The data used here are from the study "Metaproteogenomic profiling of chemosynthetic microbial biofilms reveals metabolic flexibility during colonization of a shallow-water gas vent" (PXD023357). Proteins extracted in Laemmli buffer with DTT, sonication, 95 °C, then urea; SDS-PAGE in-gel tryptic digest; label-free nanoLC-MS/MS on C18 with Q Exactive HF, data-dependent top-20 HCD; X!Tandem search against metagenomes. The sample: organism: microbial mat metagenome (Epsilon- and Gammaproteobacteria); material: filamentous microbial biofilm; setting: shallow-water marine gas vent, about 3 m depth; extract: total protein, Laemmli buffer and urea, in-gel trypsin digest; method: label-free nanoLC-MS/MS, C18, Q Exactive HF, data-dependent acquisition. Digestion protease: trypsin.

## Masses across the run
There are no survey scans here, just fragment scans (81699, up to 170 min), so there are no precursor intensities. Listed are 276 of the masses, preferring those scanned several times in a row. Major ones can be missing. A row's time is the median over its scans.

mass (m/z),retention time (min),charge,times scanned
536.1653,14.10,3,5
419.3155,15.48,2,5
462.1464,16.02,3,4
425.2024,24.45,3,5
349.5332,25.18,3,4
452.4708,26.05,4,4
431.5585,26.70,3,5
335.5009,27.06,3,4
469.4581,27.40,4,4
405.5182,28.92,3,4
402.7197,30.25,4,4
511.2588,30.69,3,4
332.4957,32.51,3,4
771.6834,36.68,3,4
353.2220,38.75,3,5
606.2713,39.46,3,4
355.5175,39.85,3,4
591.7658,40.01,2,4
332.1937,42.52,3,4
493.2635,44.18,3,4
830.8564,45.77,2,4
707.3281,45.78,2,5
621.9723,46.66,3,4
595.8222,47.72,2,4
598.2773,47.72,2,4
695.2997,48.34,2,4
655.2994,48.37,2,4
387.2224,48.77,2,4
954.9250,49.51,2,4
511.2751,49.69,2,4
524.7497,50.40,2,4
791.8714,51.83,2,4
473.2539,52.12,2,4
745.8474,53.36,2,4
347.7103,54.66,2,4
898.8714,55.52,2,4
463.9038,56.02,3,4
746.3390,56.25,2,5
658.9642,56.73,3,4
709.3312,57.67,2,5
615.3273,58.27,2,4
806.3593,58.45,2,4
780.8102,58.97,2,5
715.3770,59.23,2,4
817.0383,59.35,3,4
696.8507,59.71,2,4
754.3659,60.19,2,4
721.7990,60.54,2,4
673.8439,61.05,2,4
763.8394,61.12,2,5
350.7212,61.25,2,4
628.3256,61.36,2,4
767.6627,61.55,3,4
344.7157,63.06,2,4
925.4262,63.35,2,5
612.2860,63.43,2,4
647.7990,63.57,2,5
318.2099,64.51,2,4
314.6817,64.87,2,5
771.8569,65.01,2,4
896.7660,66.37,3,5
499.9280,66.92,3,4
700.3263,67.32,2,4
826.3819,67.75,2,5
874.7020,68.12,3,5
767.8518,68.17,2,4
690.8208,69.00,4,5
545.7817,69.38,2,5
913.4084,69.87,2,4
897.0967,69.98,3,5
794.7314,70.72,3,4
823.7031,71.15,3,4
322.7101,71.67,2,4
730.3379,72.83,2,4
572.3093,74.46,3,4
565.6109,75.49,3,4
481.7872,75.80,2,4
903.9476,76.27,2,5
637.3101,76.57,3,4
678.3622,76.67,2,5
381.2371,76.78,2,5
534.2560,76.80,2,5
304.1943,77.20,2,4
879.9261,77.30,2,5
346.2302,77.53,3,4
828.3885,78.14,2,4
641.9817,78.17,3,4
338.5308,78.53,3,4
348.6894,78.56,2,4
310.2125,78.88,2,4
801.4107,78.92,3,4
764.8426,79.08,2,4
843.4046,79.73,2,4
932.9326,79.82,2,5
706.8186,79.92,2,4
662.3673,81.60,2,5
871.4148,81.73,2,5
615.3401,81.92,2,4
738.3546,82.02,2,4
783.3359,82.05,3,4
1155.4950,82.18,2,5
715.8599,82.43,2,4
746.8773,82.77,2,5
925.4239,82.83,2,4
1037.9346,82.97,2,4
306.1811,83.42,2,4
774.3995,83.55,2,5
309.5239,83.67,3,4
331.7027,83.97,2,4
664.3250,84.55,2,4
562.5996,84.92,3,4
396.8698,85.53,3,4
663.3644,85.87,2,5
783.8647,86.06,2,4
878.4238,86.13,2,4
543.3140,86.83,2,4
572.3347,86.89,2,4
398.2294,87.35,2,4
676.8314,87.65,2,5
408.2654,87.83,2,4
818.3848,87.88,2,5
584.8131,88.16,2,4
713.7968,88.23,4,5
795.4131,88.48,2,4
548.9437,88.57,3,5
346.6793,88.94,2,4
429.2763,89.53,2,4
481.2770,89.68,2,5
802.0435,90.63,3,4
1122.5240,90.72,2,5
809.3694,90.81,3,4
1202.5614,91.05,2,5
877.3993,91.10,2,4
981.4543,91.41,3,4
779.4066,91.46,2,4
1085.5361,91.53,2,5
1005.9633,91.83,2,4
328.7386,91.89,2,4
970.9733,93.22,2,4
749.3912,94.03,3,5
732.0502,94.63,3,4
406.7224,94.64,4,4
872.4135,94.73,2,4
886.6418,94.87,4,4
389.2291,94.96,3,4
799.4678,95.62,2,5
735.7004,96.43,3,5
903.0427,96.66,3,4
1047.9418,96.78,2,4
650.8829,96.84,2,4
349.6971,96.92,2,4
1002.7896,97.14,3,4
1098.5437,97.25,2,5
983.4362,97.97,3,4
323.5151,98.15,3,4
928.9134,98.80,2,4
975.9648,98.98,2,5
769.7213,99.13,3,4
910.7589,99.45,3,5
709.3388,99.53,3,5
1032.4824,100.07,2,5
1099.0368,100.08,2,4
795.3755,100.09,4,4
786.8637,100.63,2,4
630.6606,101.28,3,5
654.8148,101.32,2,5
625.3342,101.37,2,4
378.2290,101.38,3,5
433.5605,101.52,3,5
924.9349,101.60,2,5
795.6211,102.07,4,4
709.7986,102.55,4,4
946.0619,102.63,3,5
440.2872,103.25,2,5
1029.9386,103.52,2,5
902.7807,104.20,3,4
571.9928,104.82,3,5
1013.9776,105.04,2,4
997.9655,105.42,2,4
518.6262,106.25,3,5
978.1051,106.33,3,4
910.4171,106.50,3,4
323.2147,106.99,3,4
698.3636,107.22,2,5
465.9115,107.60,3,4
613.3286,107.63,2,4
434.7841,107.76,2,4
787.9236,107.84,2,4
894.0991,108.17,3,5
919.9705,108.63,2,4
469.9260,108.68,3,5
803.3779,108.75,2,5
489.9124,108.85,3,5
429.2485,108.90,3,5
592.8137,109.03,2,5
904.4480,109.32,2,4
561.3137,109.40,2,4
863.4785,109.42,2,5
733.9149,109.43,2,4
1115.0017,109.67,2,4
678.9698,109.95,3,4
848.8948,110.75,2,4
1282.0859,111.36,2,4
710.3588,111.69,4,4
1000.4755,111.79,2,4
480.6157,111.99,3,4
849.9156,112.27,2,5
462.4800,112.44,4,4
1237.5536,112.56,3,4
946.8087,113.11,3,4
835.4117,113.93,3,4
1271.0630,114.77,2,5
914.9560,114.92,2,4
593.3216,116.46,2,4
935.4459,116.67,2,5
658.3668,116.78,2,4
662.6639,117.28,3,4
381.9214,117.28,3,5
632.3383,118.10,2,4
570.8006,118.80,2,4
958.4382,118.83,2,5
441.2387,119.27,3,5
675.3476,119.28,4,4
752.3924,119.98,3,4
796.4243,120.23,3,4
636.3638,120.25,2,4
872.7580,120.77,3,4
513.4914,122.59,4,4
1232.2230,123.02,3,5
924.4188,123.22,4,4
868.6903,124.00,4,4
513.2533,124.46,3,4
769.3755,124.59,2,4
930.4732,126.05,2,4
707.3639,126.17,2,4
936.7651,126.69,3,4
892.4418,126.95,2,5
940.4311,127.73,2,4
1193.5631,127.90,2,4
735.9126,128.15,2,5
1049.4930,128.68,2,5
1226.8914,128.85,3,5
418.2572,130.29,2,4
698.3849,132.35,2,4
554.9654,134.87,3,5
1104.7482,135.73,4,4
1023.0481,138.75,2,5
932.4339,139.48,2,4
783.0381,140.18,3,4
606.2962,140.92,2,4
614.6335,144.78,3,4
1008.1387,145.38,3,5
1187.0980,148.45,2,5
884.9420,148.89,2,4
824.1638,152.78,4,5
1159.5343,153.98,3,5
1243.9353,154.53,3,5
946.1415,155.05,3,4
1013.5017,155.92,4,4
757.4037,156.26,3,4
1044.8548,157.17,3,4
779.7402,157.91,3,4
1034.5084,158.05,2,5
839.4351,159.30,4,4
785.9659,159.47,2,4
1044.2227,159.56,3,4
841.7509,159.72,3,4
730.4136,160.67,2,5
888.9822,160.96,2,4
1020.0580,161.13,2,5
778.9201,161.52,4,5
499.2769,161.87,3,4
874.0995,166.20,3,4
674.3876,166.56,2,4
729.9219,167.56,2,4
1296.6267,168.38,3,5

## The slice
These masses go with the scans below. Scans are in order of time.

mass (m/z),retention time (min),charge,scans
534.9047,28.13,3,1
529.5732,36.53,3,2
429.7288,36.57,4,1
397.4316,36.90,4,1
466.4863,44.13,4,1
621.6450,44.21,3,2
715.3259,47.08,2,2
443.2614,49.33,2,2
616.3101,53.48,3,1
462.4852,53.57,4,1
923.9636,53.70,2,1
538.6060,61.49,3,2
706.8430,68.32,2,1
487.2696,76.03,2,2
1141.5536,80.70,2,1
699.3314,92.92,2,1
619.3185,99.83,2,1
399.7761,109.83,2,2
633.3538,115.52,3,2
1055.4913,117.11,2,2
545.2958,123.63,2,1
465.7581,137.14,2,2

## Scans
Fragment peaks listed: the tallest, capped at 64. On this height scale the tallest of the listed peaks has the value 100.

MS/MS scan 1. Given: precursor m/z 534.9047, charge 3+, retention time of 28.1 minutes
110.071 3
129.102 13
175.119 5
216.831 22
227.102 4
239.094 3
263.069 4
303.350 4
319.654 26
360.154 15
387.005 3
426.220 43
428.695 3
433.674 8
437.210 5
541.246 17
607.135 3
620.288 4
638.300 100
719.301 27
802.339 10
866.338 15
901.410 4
Possible sequences: {"KAEM(+15.99)QDM(+15.99)VPDGHGR": "90%"}
Peak assignments:
- y1+, 175.12
- y4+, 426.22
- y5+, 541.25
- y6+, 638.30
- y6++, 319.65
- b6+, 719.30
- b6++, 360.15
- b7+, 866.34
- b7++, 433.67
- y6-H2O+, 620.29
- b7-CH4SO+, 802.34
- b8-CH4SO+, 901.41
- DM(+15.99) internal, 263.07
- immonium H, 110.07

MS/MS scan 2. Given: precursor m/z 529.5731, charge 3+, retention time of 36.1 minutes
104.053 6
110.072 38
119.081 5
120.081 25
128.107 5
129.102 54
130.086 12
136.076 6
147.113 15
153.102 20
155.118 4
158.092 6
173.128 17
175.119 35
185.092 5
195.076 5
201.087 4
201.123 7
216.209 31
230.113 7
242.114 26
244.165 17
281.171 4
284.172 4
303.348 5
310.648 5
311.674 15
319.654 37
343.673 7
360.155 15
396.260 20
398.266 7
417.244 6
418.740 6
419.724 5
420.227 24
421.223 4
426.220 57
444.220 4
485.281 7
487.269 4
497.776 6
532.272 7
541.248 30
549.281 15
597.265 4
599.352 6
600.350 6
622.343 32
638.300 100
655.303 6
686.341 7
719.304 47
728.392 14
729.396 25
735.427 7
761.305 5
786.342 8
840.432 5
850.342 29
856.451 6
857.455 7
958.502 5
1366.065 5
Relative to scan 1, the neutral mass is about 15.99 Da lighter. Recurring here: that scan's b6+, b6++, y1+, y4+, y5+, y6+ and y6++. Shifted by that mass: scan 1's b7+ to 850.34.
Possible sequences: {"KAEM(+15.99)QDMVPDGHGR": "90%"}
Peak assignments:
- y1+, 175.12
- y4+, 426.22
- y5+, 541.25
- y6+, 638.30
- y6++, 319.65
- b6+, 719.30
- b6++, 360.16
- b7+, 850.34
- y1-NH3+, 158.09
- y6-H2O++, 310.65
- b6-CH4SO+, 655.30
- b7-CH4SO+, 786.34
- AE internal, 201.09
- immonium M, 104.05
- immonium H, 110.07

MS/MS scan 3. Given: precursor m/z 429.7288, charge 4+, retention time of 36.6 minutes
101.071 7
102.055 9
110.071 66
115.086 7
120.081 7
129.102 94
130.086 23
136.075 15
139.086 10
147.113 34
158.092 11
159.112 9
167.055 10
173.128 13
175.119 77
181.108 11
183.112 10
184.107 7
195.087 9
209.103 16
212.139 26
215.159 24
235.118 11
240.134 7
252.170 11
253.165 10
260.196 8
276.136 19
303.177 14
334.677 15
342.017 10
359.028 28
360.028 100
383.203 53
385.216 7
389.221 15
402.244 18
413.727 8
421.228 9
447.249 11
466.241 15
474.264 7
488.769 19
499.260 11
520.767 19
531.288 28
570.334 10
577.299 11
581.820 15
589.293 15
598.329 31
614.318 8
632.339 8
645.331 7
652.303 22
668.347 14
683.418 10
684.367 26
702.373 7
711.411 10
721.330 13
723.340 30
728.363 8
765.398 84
Possible sequences: {"M(+15.99)KLTSVM(+15.99)KPHEVQR": "99%"}
Peak assignments:
- y1+, 175.12
- y2+, 303.18
- y3+, 402.24
- y4+, 531.29
- y5+, 668.35
- y5++, 334.68
- y6+, 765.40
- y6++, 383.20
- y7++, 447.25
- y8++, 520.77
- b2+, 276.14
- b3+, 389.22
- b5+, 577.30
- y1-NH3+, 158.09
- y3-NH3+, 385.22
- y8-CH4SO++, 488.77
- b2-CH4SO+, 212.14
- precursor-CH4SO++++, 413.73
- immonium Q, 101.07
- immonium E, 102.06
- immonium H, 110.07

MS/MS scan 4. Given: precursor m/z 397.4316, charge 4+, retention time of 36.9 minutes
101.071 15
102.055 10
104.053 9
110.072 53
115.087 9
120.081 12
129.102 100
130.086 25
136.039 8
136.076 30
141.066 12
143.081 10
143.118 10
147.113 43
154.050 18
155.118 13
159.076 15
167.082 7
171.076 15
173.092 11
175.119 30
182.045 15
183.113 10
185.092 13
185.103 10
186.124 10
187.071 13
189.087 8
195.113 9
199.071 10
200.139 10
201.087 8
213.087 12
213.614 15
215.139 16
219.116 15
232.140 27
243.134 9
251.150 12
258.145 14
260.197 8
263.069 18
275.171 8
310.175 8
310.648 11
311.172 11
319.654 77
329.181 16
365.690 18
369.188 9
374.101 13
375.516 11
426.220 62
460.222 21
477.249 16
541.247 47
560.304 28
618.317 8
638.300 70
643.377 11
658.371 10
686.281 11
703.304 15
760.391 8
The same neutral mass as scan 2, in a different charge state. A modification may sit on another residue here, which would move the fragments between the two sites. Recurring here: that scan's y1+, y4+, y5+, y6+ and y6++.
Possible sequences: {"KAEMQDM(+15.99)VPDGHGR": "99%"}
Peak assignments:
- y1+, 175.12
- y2+, 232.14
- y3++, 185.10
- y4+, 426.22
- y4++, 213.61
- y5+, 541.25
- y6+, 638.30
- y6++, 319.65
- y7++, 369.19
- b2+, 200.14
- b3+, 329.18
- b4+, 460.22
- b6+, 703.30
- y6-H2O++, 310.65
- b2-NH3+, 183.11
- b3-H2O+, 311.17
- b6-NH3+, 686.28
- AE-CO internal, 173.09
- PD-CO internal, 185.09
- AE internal, 201.09
- PD internal, 213.09
- DM(+15.99) internal, 263.07
- immonium Q, 101.07
- immonium E, 102.06
- immonium M, 104.05
- immonium H, 110.07

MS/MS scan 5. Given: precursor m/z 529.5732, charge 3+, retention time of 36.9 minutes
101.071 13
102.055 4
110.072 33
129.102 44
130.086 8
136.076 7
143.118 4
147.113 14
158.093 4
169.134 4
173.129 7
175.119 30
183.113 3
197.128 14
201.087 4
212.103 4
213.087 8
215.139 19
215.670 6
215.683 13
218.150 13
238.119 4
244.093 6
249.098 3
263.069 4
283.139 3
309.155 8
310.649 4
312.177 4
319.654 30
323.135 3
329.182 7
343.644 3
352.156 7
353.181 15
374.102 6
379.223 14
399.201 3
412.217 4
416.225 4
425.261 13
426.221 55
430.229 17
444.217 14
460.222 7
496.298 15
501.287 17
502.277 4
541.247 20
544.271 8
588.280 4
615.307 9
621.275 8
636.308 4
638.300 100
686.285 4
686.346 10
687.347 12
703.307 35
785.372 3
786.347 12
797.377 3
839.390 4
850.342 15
The same precursor as scan 2. A modification may sit on another residue here, which would move the fragments between the two sites. The peaks in common include scan 2's b7+, y1+, y4+, y5+, y6+ and y6++.
Possible sequences: {"KAEMQDM(+15.99)VPDGHGR": "98%"}
Peak assignments:
- y1+, 175.12
- y4+, 426.22
- y5+, 541.25
- y6+, 638.30
- y6++, 319.65
- b3+, 329.18
- b4+, 460.22
- b5+, 588.28
- b6+, 703.31
- b6++, 352.16
- b7+, 850.34
- y1-NH3+, 158.09
- y6-NH3+, 621.28
- y6-H2O++, 310.65
- b2-NH3+, 183.11
- b6-NH3+, 686.29
- b6-NH3++, 343.64
- b7-CH4SO+, 786.35
- VP-CO internal, 169.13
- VP internal, 197.13
- AE internal, 201.09
- PD internal, 213.09
- QD internal, 244.09
- DM(+15.99) internal, 263.07
- immonium Q, 101.07
- immonium E, 102.06
- immonium H, 110.07

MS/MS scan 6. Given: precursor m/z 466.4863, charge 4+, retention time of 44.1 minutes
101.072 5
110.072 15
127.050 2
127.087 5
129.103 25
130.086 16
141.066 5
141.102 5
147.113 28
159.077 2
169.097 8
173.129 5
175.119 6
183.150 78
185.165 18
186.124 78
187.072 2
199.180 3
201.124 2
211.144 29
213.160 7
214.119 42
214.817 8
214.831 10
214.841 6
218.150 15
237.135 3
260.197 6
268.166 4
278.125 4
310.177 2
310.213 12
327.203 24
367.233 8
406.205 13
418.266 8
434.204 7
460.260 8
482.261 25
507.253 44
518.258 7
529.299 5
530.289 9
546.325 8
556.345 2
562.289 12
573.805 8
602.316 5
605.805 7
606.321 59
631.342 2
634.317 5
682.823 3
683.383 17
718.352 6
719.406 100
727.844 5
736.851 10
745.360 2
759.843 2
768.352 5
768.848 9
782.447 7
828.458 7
Possible sequences: {"PLVGDNGSGM(+15.99)HVHQSLAK": "99%"}
Peak assignments:
- y1+, 147.11
- y2+, 218.15
- y4+, 418.27
- y5+, 546.33
- y6+, 683.38
- y7+, 782.45
- y8++, 460.26
- y10++, 562.29
- y11++, 605.81
- y12++, 634.32
- b2+, 211.14
- b3+, 310.21
- b4+, 367.23
- b5+, 482.26
- y1-H2O+, 129.10
- y1-NH3+, 130.09
- y2-NH3+, 201.12
- y5-NH3+, 529.30
- y10-CH4SO++, 530.29
- y11-CH4SO++, 573.81
- y12-CH4SO++, 602.32
- y13-NH3++, 682.82
- y15-H2O++, 768.35
- y15-NH3++, 768.85
- a2+, 183.15
- immonium Q, 101.07
- immonium H, 110.07

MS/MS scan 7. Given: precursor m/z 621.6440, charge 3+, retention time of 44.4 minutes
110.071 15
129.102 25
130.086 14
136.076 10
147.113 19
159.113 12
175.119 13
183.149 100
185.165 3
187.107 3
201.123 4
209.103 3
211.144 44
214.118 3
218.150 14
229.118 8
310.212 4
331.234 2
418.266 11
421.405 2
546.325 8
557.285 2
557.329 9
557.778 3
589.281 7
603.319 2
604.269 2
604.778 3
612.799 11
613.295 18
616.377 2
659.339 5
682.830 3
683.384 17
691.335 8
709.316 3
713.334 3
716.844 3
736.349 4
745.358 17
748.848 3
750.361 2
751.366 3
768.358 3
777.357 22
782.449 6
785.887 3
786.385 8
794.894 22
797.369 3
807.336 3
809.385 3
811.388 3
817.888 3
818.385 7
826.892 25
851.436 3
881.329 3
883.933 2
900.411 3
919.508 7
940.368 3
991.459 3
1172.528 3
Same neutral mass as scan 6, at another charge and at about the same time. Shared peaks include scan 6's b2+, b3+, y1+, y2+, y4+, y5+, y6+ and y7+.
Possible sequences: {"PLVGDNGSGM(+15.99)HVHQSLAK": "99%"}
Peak assignments:
- y1+, 147.11
- y2+, 218.15
- y3+, 331.23
- y4+, 418.27
- y5+, 546.33
- y6+, 683.38
- y7+, 782.45
- y8+, 919.51
- y13++, 691.34
- y14++, 748.85
- y15++, 777.36
- y16++, 826.89
- b2+, 211.14
- b3+, 310.21
- y1-H2O+, 129.10
- y1-NH3+, 130.09
- y2-NH3+, 201.12
- y13-CH4SO++, 659.34
- y14-CH4SO++, 716.84
- y15-CH4SO++, 745.36
- y15-H2O++, 768.36
- y16-CH4SO++, 794.89
- y16-H2O++, 817.89
- y16-NH3++, 818.39
- a2+, 183.15
- immonium H, 110.07

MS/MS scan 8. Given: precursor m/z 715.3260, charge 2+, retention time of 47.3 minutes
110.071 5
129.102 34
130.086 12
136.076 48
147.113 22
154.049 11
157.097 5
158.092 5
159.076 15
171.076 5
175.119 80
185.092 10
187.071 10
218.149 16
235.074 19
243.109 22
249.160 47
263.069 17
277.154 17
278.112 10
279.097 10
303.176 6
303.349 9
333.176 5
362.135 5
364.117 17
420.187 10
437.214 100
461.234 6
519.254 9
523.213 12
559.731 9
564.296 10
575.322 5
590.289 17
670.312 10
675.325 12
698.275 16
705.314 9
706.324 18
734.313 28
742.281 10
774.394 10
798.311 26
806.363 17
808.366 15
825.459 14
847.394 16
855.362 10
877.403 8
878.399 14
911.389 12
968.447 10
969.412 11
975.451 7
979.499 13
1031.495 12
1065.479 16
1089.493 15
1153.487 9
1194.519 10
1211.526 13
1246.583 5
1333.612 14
Possible sequences: {"LYNQLM(+15.99)QNM(+15.99)DK": "99%"}
Peak assignments:
- y1+, 147.11
- y4+, 523.21
- y6+, 798.31
- y7+, 911.39
- y9+, 1153.49
- b2+, 277.15
- b4+, 519.25
- y1-H2O+, 129.10
- y1-NH3+, 130.09
- y6-CH4SO+, 734.31
- y7-CH4SO+, 847.39
- y8-CH4SO+, 975.45
- y9-CH4SO+, 1089.49
- a2+, 249.16
- precursor-H2O++, 706.32
- immonium Y, 136.08

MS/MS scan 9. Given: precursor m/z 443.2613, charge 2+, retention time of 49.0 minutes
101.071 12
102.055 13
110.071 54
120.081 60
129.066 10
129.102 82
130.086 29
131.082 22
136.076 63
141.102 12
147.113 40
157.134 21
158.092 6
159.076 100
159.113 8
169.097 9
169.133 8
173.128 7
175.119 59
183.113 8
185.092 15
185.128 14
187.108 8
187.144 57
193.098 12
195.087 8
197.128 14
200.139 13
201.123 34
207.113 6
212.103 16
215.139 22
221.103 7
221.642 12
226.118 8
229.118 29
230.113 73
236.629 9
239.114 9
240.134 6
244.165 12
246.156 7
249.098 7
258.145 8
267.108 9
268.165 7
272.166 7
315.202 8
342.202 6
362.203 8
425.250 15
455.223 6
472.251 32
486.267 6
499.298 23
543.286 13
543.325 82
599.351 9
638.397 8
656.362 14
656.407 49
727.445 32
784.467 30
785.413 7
Possible sequences: {"TGAITPVAR": "50%", "TGALTPVAR": "50%"}
The I/L forms fit the peaks equally well.
Peak assignments, taking the likeliest candidate:
- y1+, 175.12
- y2+, 246.16
- y4++, 221.64
- y5+, 543.33
- y5++, 272.17
- y6+, 656.41
- y7+, 727.45
- y8+, 784.47
- b2+, 159.08
- b3+, 230.11
- y1-NH3+, 158.09
- y4-NH3+, 425.25
- y6-H2O+, 638.40
- b3-H2O+, 212.10
- a2+, 131.08
- PVA internal, 268.17

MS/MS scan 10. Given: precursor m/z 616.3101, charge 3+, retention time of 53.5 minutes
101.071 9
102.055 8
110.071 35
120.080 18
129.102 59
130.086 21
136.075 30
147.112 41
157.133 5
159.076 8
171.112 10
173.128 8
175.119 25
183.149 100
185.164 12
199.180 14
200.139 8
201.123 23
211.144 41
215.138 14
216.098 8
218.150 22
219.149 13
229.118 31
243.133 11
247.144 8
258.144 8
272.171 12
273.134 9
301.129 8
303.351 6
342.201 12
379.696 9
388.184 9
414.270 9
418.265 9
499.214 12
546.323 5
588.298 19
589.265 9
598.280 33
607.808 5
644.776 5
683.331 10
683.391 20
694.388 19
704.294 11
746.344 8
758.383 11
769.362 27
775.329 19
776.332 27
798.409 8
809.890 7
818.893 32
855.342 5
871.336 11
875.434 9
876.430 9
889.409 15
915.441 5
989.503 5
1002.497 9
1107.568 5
Against scan 7, the neutral mass is about 16.00 Da lighter. Recurring here: that scan's b2+, y1+, y2+, y4+ and y5+. Shifted by that mass, divided by the ion's charge: that scan's y13++ to 683.33, y15++ to 769.36, y16++ to 818.89.
Possible sequences: {"PLVGDNGSGMHVHQSLAK": "99%"}
Peak assignments:
- y1+, 147.11
- y2+, 218.15
- y4+, 418.27
- y5+, 546.32
- y10+, 1107.57
- y13++, 683.33
- y15++, 769.36
- y16++, 818.89
- y17++, 875.43
- b2+, 211.14
- y1-H2O+, 129.10
- y1-NH3+, 130.09
- y2-H2O+, 200.14
- y2-NH3+, 201.12
- y16-H2O++, 809.89
- a2+, 183.15
- QS internal, 216.10
- immonium Q, 101.07
- immonium H, 110.07

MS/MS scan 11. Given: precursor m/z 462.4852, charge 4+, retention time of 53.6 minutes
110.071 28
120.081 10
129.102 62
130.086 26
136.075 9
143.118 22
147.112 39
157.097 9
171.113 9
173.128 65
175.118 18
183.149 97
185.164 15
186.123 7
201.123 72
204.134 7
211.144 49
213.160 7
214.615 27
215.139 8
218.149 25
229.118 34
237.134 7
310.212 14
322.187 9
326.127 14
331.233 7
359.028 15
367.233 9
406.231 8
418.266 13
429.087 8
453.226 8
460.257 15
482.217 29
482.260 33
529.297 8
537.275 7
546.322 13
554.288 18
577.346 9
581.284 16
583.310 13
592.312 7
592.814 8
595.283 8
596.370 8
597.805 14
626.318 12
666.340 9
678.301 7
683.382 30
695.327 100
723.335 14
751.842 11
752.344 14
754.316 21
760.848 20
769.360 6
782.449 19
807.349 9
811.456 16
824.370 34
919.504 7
The same neutral mass as scan 10, in a different charge state and at about the same time. Recurring here: scan 10's b2+, y1+, y2+, y4+, y5+ and y15++.
Possible sequences: {"PLVGDNGSGMHVHQSLAK": "99%"}
Peak assignments:
- y1+, 147.11
- y2+, 218.15
- y3+, 331.23
- y4+, 418.27
- y5+, 546.32
- y6+, 683.38
- y7+, 782.45
- y8+, 919.50
- y8++, 460.26
- y10++, 554.29
- y11++, 597.81
- y12++, 626.32
- y15++, 769.36
- b2+, 211.14
- b3+, 310.21
- b4+, 367.23
- b5+, 482.26
- y1-H2O+, 129.10
- y1-NH3+, 130.09
- y2-NH3+, 201.12
- y5-NH3+, 529.30
- y15-NH3++, 760.85
- b8-NH3+, 723.34
- a2+, 183.15
- VG internal, 157.10
- LV-CO internal, 185.16
- LV internal, 213.16
- HV internal, 237.13
- GMH internal, 326.13
- immonium H, 110.07

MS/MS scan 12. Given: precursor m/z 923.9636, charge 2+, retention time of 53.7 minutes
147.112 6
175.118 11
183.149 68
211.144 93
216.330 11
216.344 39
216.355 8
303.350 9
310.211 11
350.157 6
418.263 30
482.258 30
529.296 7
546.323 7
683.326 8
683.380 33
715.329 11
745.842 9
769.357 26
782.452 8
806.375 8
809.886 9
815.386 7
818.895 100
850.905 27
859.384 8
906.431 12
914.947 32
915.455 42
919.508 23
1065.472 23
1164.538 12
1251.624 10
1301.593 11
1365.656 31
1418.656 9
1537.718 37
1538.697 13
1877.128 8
Same neutral mass as scan 11, at another charge and at about the same time. Recurring here: that scan's b5+, y1+, y4+, y5+, y6+, y7+, y8+ and y15++.
Possible sequences: {"PLVGDNGSGMHVHQSLAK": "99%"}
Peak assignments:
- y1+, 147.11
- y4+, 418.26
- y5+, 546.32
- y6+, 683.38
- y7+, 782.45
- y8+, 919.51
- y12+, 1251.62
- y13+, 1365.66
- y13++, 683.33
- y15+, 1537.72
- y15++, 769.36
- y16++, 818.90
- b2+, 211.14
- b3+, 310.21
- b5+, 482.26
- b11+, 1065.47
- b12+, 1164.54
- b13+, 1301.59
- b14++, 715.33
- b16++, 815.39
- b17++, 850.91
- y5-NH3+, 529.30
- y16-H2O++, 809.89
- b16-H2O++, 806.38
- a2+, 183.15
- precursor-H2O++, 914.95
- precursor-NH3++, 915.46

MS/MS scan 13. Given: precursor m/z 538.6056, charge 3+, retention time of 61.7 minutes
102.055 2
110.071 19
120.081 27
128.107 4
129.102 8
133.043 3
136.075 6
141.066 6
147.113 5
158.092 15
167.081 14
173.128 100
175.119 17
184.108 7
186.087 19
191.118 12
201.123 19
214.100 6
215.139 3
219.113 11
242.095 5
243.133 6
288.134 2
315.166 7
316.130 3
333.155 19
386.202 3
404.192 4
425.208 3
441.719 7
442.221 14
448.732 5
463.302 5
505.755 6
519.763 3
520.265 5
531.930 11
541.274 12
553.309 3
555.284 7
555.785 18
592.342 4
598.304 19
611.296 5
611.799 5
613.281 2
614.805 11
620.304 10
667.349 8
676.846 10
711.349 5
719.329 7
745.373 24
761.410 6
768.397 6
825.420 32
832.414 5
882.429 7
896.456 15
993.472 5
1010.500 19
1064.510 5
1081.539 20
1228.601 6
Possible sequences: {"DM(+15.99)LKAGVHFGHQTR as its M+1 isotope": "99%"}
Peak assignments:
- y1+, 175.12
- y5+, 598.30
- y6+, 745.37
- y7+, 882.43
- y7++, 441.72
- y9++, 519.76
- y10++, 555.28
- y1-NH3+, 158.09
- immonium H, 110.07
- immonium F, 120.08
- y7++ iso1, 442.22
- y9++ iso1, 520.27
- y10++ iso1, 555.79

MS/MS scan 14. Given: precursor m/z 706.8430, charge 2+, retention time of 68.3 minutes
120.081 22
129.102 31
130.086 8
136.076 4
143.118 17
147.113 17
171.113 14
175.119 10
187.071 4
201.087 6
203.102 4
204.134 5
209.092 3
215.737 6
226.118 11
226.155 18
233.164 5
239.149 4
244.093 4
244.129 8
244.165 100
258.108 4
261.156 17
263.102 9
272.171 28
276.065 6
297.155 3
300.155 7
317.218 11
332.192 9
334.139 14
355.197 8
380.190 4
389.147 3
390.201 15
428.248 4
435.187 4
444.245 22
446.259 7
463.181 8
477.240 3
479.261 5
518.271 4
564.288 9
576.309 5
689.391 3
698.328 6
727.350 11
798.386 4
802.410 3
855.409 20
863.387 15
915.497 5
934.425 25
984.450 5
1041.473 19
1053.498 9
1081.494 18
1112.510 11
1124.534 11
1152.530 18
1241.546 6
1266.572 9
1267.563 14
Possible sequences: {"VRFDESEAFANK": "99%"}
Peak assignments:
- y1+, 147.11
- y2+, 261.16
- y3+, 332.19
- y4+, 479.26
- b4+, 518.27
- b7+, 863.39
- b8+, 934.43
- b9+, 1081.49
- b10+, 1152.53
- b11+, 1266.57
- y1-H2O+, 129.10
- y1-NH3+, 130.09
- y2-NH3+, 244.13
- b2-NH3+, 239.15
- a9+, 1053.50
- a10+, 1124.53
- precursor-NH3++, 698.33
- SEAF internal, 435.19
- immonium F, 120.08

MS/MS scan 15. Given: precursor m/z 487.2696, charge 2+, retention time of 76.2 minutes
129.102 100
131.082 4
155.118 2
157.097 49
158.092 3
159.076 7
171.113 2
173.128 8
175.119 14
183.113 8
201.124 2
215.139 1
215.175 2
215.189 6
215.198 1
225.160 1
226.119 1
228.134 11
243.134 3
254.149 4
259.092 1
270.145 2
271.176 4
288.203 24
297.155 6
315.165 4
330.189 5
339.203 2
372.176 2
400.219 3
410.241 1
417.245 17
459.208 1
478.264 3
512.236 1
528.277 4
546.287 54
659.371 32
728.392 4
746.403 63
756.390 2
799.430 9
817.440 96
Possible sequences: {"GVASIEELR": "99%"}
Peak assignments:
- y1+, 175.12
- y2+, 288.20
- y3+, 417.25
- y4+, 546.29
- y5+, 659.37
- y5++, 330.19
- y6+, 746.40
- y7+, 817.44
- b2+, 157.10
- b3+, 228.13
- b4+, 315.17
- y1-NH3+, 158.09
- y2-NH3+, 271.18
- y3-NH3+, 400.22
- y4-H2O+, 528.28
- y6-H2O+, 728.39
- b4-H2O+, 297.16
- b5-H2O+, 410.24
- a2+, 129.10
- precursor-H2O++, 478.26
- AS-CO internal, 131.08
- AS internal, 159.08
- VA internal, 171.11
- SI-CO internal, 173.13
- SI-H2O internal, 183.11
- SI internal, 201.12
- IE-CO internal, 215.14
- IE internal, 243.13
- EE internal, 259.09
- IEE internal, 372.18
- SIEE internal, 459.21

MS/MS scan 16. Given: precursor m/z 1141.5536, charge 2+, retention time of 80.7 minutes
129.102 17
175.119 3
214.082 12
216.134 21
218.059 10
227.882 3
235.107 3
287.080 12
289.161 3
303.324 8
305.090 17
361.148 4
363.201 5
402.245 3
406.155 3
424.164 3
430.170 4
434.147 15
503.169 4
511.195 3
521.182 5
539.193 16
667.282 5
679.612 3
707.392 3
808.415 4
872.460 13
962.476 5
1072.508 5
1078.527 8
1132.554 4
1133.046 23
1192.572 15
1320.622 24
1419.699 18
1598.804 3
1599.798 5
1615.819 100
Possible sequences: no confident match

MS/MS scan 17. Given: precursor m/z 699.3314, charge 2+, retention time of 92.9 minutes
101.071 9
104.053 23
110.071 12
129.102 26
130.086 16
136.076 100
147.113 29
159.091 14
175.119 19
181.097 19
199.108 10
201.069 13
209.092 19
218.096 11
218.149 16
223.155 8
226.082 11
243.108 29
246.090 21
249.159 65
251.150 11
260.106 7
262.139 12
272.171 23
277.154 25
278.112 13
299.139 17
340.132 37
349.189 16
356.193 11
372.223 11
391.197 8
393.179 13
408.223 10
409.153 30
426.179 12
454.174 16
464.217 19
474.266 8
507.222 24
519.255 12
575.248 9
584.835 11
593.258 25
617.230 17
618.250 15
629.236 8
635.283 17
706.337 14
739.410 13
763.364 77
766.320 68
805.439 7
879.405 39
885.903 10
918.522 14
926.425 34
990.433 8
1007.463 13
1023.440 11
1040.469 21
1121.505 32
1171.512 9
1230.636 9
Against scan 8, the neutral mass is about 31.99 Da lighter. Recurring here: scan 8's b2+, b4+ and y1+. Moved by the same mass: scan 8's y6+ to 766.32, y7+ to 879.41, y9+ to 1121.51.
Possible sequences: {"LYNQLMQNMDK": "99%"}
Peak assignments:
- y1+, 147.11
- y2+, 262.14
- y3+, 393.18
- y4+, 507.22
- y5+, 635.28
- y6+, 766.32
- y7+, 879.41
- y8+, 1007.46
- y9+, 1121.51
- b2+, 277.15
- b3+, 391.20
- b4+, 519.26
- y1-H2O+, 129.10
- y1-NH3+, 130.09
- y5-NH3+, 618.25
- y8-NH3+, 990.43
- a2+, 249.16
- NM-CO internal, 218.10
- NQ internal, 243.11
- NM internal, 246.09
- MQ internal, 260.11
- YN internal, 278.11
- NQL internal, 356.19
- immonium Q, 101.07
- immonium M, 104.05
- immonium Y, 136.08

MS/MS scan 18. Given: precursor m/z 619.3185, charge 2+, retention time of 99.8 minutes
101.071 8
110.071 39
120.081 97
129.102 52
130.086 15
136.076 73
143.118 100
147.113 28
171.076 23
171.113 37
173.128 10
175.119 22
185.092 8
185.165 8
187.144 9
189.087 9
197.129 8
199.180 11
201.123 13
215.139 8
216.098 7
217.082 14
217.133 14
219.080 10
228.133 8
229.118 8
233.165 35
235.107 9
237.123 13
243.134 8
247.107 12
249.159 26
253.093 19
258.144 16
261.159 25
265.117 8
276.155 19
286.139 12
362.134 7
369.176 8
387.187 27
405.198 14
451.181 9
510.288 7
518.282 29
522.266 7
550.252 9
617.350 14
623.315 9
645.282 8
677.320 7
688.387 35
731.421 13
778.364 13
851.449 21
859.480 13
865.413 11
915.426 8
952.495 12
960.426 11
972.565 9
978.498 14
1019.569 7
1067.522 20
Possible sequences: {"GIDTYAVLEEK": "99%"}
Peak assignments:
- y1+, 147.11
- y2+, 276.16
- y3+, 405.20
- y4+, 518.28
- y5+, 617.35
- y6+, 688.39
- y7+, 851.45
- y8+, 952.50
- y9+, 1067.52
- b2+, 171.11
- b3+, 286.14
- b4+, 387.19
- b5+, 550.25
- y1-H2O+, 129.10
- y1-NH3+, 130.09
- b4-H2O+, 369.18
- a2+, 143.12
- a3+, 258.14
- DT-CO internal, 189.09
- ID-CO internal, 201.12
- LE-CO internal, 215.14
- DT internal, 217.08
- ID internal, 229.12
- YA internal, 235.11
- TY-CO internal, 237.12
- LE internal, 243.13
- TY-H2O internal, 247.11
- TY internal, 265.12
- DTYA internal, 451.18
- immonium Y, 136.08

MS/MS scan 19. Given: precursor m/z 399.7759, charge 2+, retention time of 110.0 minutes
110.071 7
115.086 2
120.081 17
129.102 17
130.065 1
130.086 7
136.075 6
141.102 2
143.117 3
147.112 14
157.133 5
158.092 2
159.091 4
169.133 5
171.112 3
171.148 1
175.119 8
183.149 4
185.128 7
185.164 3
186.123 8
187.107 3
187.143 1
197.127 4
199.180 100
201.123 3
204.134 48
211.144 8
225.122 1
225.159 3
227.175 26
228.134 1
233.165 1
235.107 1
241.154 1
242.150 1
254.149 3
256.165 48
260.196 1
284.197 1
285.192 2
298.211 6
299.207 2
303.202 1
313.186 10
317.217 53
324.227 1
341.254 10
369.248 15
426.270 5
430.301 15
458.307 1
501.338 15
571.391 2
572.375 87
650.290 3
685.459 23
Possible sequences: {"LIAAIGLK": "98%"}
Peak assignments:
- y1+, 147.11
- y2+, 260.20
- y3+, 317.22
- y4+, 430.30
- y5+, 501.34
- y6+, 572.38
- y7+, 685.46
- b2+, 227.18
- b3+, 298.21
- b4+, 369.25
- y1-H2O+, 129.10
- y1-NH3+, 130.09
- y3-H2O+, 299.21
- a2+, 199.18
- a4+, 341.25
- IG-CO internal, 143.12
- IA-CO internal, 157.13
- IG internal, 171.11
- IA internal, 185.13
- AIG internal, 242.15
- IAA internal, 256.17
- IGL internal, 284.20
- AAIG internal, 313.19

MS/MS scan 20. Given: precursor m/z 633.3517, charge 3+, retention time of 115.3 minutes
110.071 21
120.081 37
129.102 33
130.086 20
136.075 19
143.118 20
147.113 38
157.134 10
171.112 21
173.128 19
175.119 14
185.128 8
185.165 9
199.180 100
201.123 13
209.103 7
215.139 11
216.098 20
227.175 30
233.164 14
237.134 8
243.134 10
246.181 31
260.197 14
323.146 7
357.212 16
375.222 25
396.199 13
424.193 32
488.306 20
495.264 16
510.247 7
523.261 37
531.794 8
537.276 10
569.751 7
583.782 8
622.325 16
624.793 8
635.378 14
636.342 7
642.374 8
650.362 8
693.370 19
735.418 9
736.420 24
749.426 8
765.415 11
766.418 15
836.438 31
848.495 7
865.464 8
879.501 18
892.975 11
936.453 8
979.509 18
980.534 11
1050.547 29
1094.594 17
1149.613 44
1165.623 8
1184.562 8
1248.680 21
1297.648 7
Possible sequences: {"ILTNAHVVANETFIEVK": "99%"}
Peak assignments:
- y1+, 147.11
- y2+, 246.18
- y3+, 375.22
- y4+, 488.31
- y5+, 635.38
- y6+, 736.42
- y7+, 865.46
- y8+, 979.51
- y9+, 1050.55
- y10+, 1149.61
- y11+, 1248.68
- y12++, 693.37
- y15++, 836.44
- y16++, 892.98
- b2+, 227.18
- b6+, 650.36
- b7+, 749.43
- b8+, 848.50
- y1-H2O+, 129.10
- y1-NH3+, 130.09
- y3-H2O+, 357.21
- a2+, 199.18
- VA-CO internal, 143.12
- VA internal, 171.11
- AH internal, 209.10
- LT internal, 215.14
- TN internal, 216.10
- HV internal, 237.13
- IE internal, 243.13
- NAH internal, 323.15
- TNAH internal, 424.19
- immonium H, 110.07
- immonium F, 120.08

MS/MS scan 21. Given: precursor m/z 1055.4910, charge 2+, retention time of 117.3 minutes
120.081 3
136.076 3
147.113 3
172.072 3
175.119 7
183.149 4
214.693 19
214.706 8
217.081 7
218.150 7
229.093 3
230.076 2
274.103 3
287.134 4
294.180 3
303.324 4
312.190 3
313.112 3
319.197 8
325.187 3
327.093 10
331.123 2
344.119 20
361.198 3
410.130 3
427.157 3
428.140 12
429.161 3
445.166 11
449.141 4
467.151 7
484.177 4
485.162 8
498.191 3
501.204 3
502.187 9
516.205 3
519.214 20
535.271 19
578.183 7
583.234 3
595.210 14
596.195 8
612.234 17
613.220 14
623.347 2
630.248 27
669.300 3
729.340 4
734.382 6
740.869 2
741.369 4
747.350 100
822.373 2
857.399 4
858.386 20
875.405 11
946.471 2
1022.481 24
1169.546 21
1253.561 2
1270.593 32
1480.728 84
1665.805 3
Possible sequences: {"NGGDTGQPITFFQPDSETAK": "99%"}
Peak assignments:
- y1+, 147.11
- y2+, 218.15
- y3+, 319.20
- y5+, 535.27
- y7+, 747.35
- y8+, 875.41
- y9+, 1022.48
- y10+, 1169.55
- y11+, 1270.59
- y13+, 1480.73
- y13++, 740.87
- y15+, 1665.81
- b2+, 172.07
- b3+, 229.09
- b4+, 344.12
- b5+, 445.17
- b6+, 502.19
- b7+, 630.25
- y7-H2O+, 729.34
- y8-H2O+, 857.40
- y8-NH3+, 858.39
- y11-NH3+, 1253.56
- b4-NH3+, 327.09
- b5-H2O+, 427.16
- b5-NH3+, 428.14
- b6-H2O+, 484.18
- b6-NH3+, 485.16
- b7-H2O+, 612.23
- b7-NH3+, 613.22
- b9-H2O+, 822.37
- DT internal, 217.08
- GGD internal, 230.08
- GDT internal, 274.10
- TGQ internal, 287.13
- PIT-H2O internal, 294.18
- PIT internal, 312.19
- GGDT internal, 331.12
- PDSE internal, 429.16
- PITFFQ internal, 734.38
- immonium F, 120.08
- y13++ iso1, 741.37

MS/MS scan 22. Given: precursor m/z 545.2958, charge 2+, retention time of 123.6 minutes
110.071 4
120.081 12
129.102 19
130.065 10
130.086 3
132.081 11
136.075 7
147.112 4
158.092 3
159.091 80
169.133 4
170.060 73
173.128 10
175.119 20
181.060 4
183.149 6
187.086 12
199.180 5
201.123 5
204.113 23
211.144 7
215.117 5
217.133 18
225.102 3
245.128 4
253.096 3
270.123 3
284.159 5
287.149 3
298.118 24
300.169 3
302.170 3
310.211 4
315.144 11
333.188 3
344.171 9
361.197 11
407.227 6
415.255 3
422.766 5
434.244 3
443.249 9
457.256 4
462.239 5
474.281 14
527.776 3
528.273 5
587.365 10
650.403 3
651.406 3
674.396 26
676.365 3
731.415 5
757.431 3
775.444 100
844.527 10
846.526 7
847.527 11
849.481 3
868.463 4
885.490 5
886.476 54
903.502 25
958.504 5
Possible sequences: {"WQTSIIWR": "99%"}
Peak assignments:
- y1+, 175.12
- y2+, 361.20
- y3+, 474.28
- y4+, 587.37
- y5+, 674.40
- y6+, 775.44
- y7+, 903.50
- b2+, 315.14
- y1-NH3+, 158.09
- y2-NH3+, 344.17
- y3-NH3+, 457.26
- y6-H2O+, 757.43
- y7-H2O+, 885.49
- y7-NH3+, 886.48
- y7-H2O++, 443.25
- b2-NH3+, 298.12
- a2+, 287.15
- SI-CO internal, 173.13
- SI internal, 201.12
- TSI-H2O internal, 284.16
- IW internal, 300.17
- TSI internal, 302.17
- TSII internal, 415.26
- immonium W, 159.09

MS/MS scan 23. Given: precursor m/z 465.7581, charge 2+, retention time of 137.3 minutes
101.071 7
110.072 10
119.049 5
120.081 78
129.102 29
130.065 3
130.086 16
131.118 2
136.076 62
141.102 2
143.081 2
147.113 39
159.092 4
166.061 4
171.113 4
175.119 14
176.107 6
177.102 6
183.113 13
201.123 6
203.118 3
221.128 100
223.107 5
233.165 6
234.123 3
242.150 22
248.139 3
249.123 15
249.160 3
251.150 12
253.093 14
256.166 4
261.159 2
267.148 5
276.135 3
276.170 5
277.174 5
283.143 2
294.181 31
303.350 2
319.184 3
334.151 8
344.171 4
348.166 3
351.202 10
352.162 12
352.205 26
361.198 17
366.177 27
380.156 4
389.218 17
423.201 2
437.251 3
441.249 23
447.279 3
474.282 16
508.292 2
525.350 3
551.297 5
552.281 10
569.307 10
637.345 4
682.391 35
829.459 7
Possible sequences: {"TFLQFFK": "98%"}
Peak assignments:
- y1+, 147.11
- y2+, 294.18
- y3+, 441.25
- y4+, 569.31
- y5+, 682.39
- y6+, 829.46
- b2+, 249.12
- y1-H2O+, 129.10
- y1-NH3+, 130.09
- y2-H2O+, 276.17
- y4-H2O+, 551.30
- y4-NH3+, 552.28
- a2+, 221.13
- FL-CO internal, 233.17
- LQ internal, 242.15
- QF-CO internal, 248.14
- FL internal, 261.16
- QF internal, 276.14
- FLQ internal, 389.22
- QFF internal, 423.20
- immonium Q, 101.07
- immonium F, 120.08

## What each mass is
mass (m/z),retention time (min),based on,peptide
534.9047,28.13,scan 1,KAEM(+15.99)QDM(+15.99)VPDGHGR
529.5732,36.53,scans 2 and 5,KAEMQDM(+15.99)VPDGHGR
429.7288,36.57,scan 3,M(+15.99)KLTSVM(+15.99)KPHEVQR
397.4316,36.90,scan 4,KAEMQDM(+15.99)VPDGHGR
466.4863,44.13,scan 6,PLVGDNGSGM(+15.99)HVHQSLAK
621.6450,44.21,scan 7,PLVGDNGSGM(+15.99)HVHQSLAK
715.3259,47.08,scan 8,LYNQLM(+15.99)QNM(+15.99)DK
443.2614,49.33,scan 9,TGAITPVAR (I or L uncertain)
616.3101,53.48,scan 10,PLVGDNGSGMHVHQSLAK
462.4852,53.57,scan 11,PLVGDNGSGMHVHQSLAK
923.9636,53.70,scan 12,PLVGDNGSGMHVHQSLAK
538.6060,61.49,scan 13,DM(+15.99)LKAGVHFGHQTR as its M+1 isotope
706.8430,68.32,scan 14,VRFDESEAFANK
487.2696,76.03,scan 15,GVASIEELR
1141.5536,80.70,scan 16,not assigned
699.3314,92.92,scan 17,LYNQLMQNMDK
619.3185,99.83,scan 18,GIDTYAVLEEK
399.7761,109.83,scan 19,LIAAIGLK
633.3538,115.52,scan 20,ILTNAHVVANETFIEVK
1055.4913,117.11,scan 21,NGGDTGQPITFFQPDSETAK
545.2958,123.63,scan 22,WQTSIIWR
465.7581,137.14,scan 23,TFLQFFK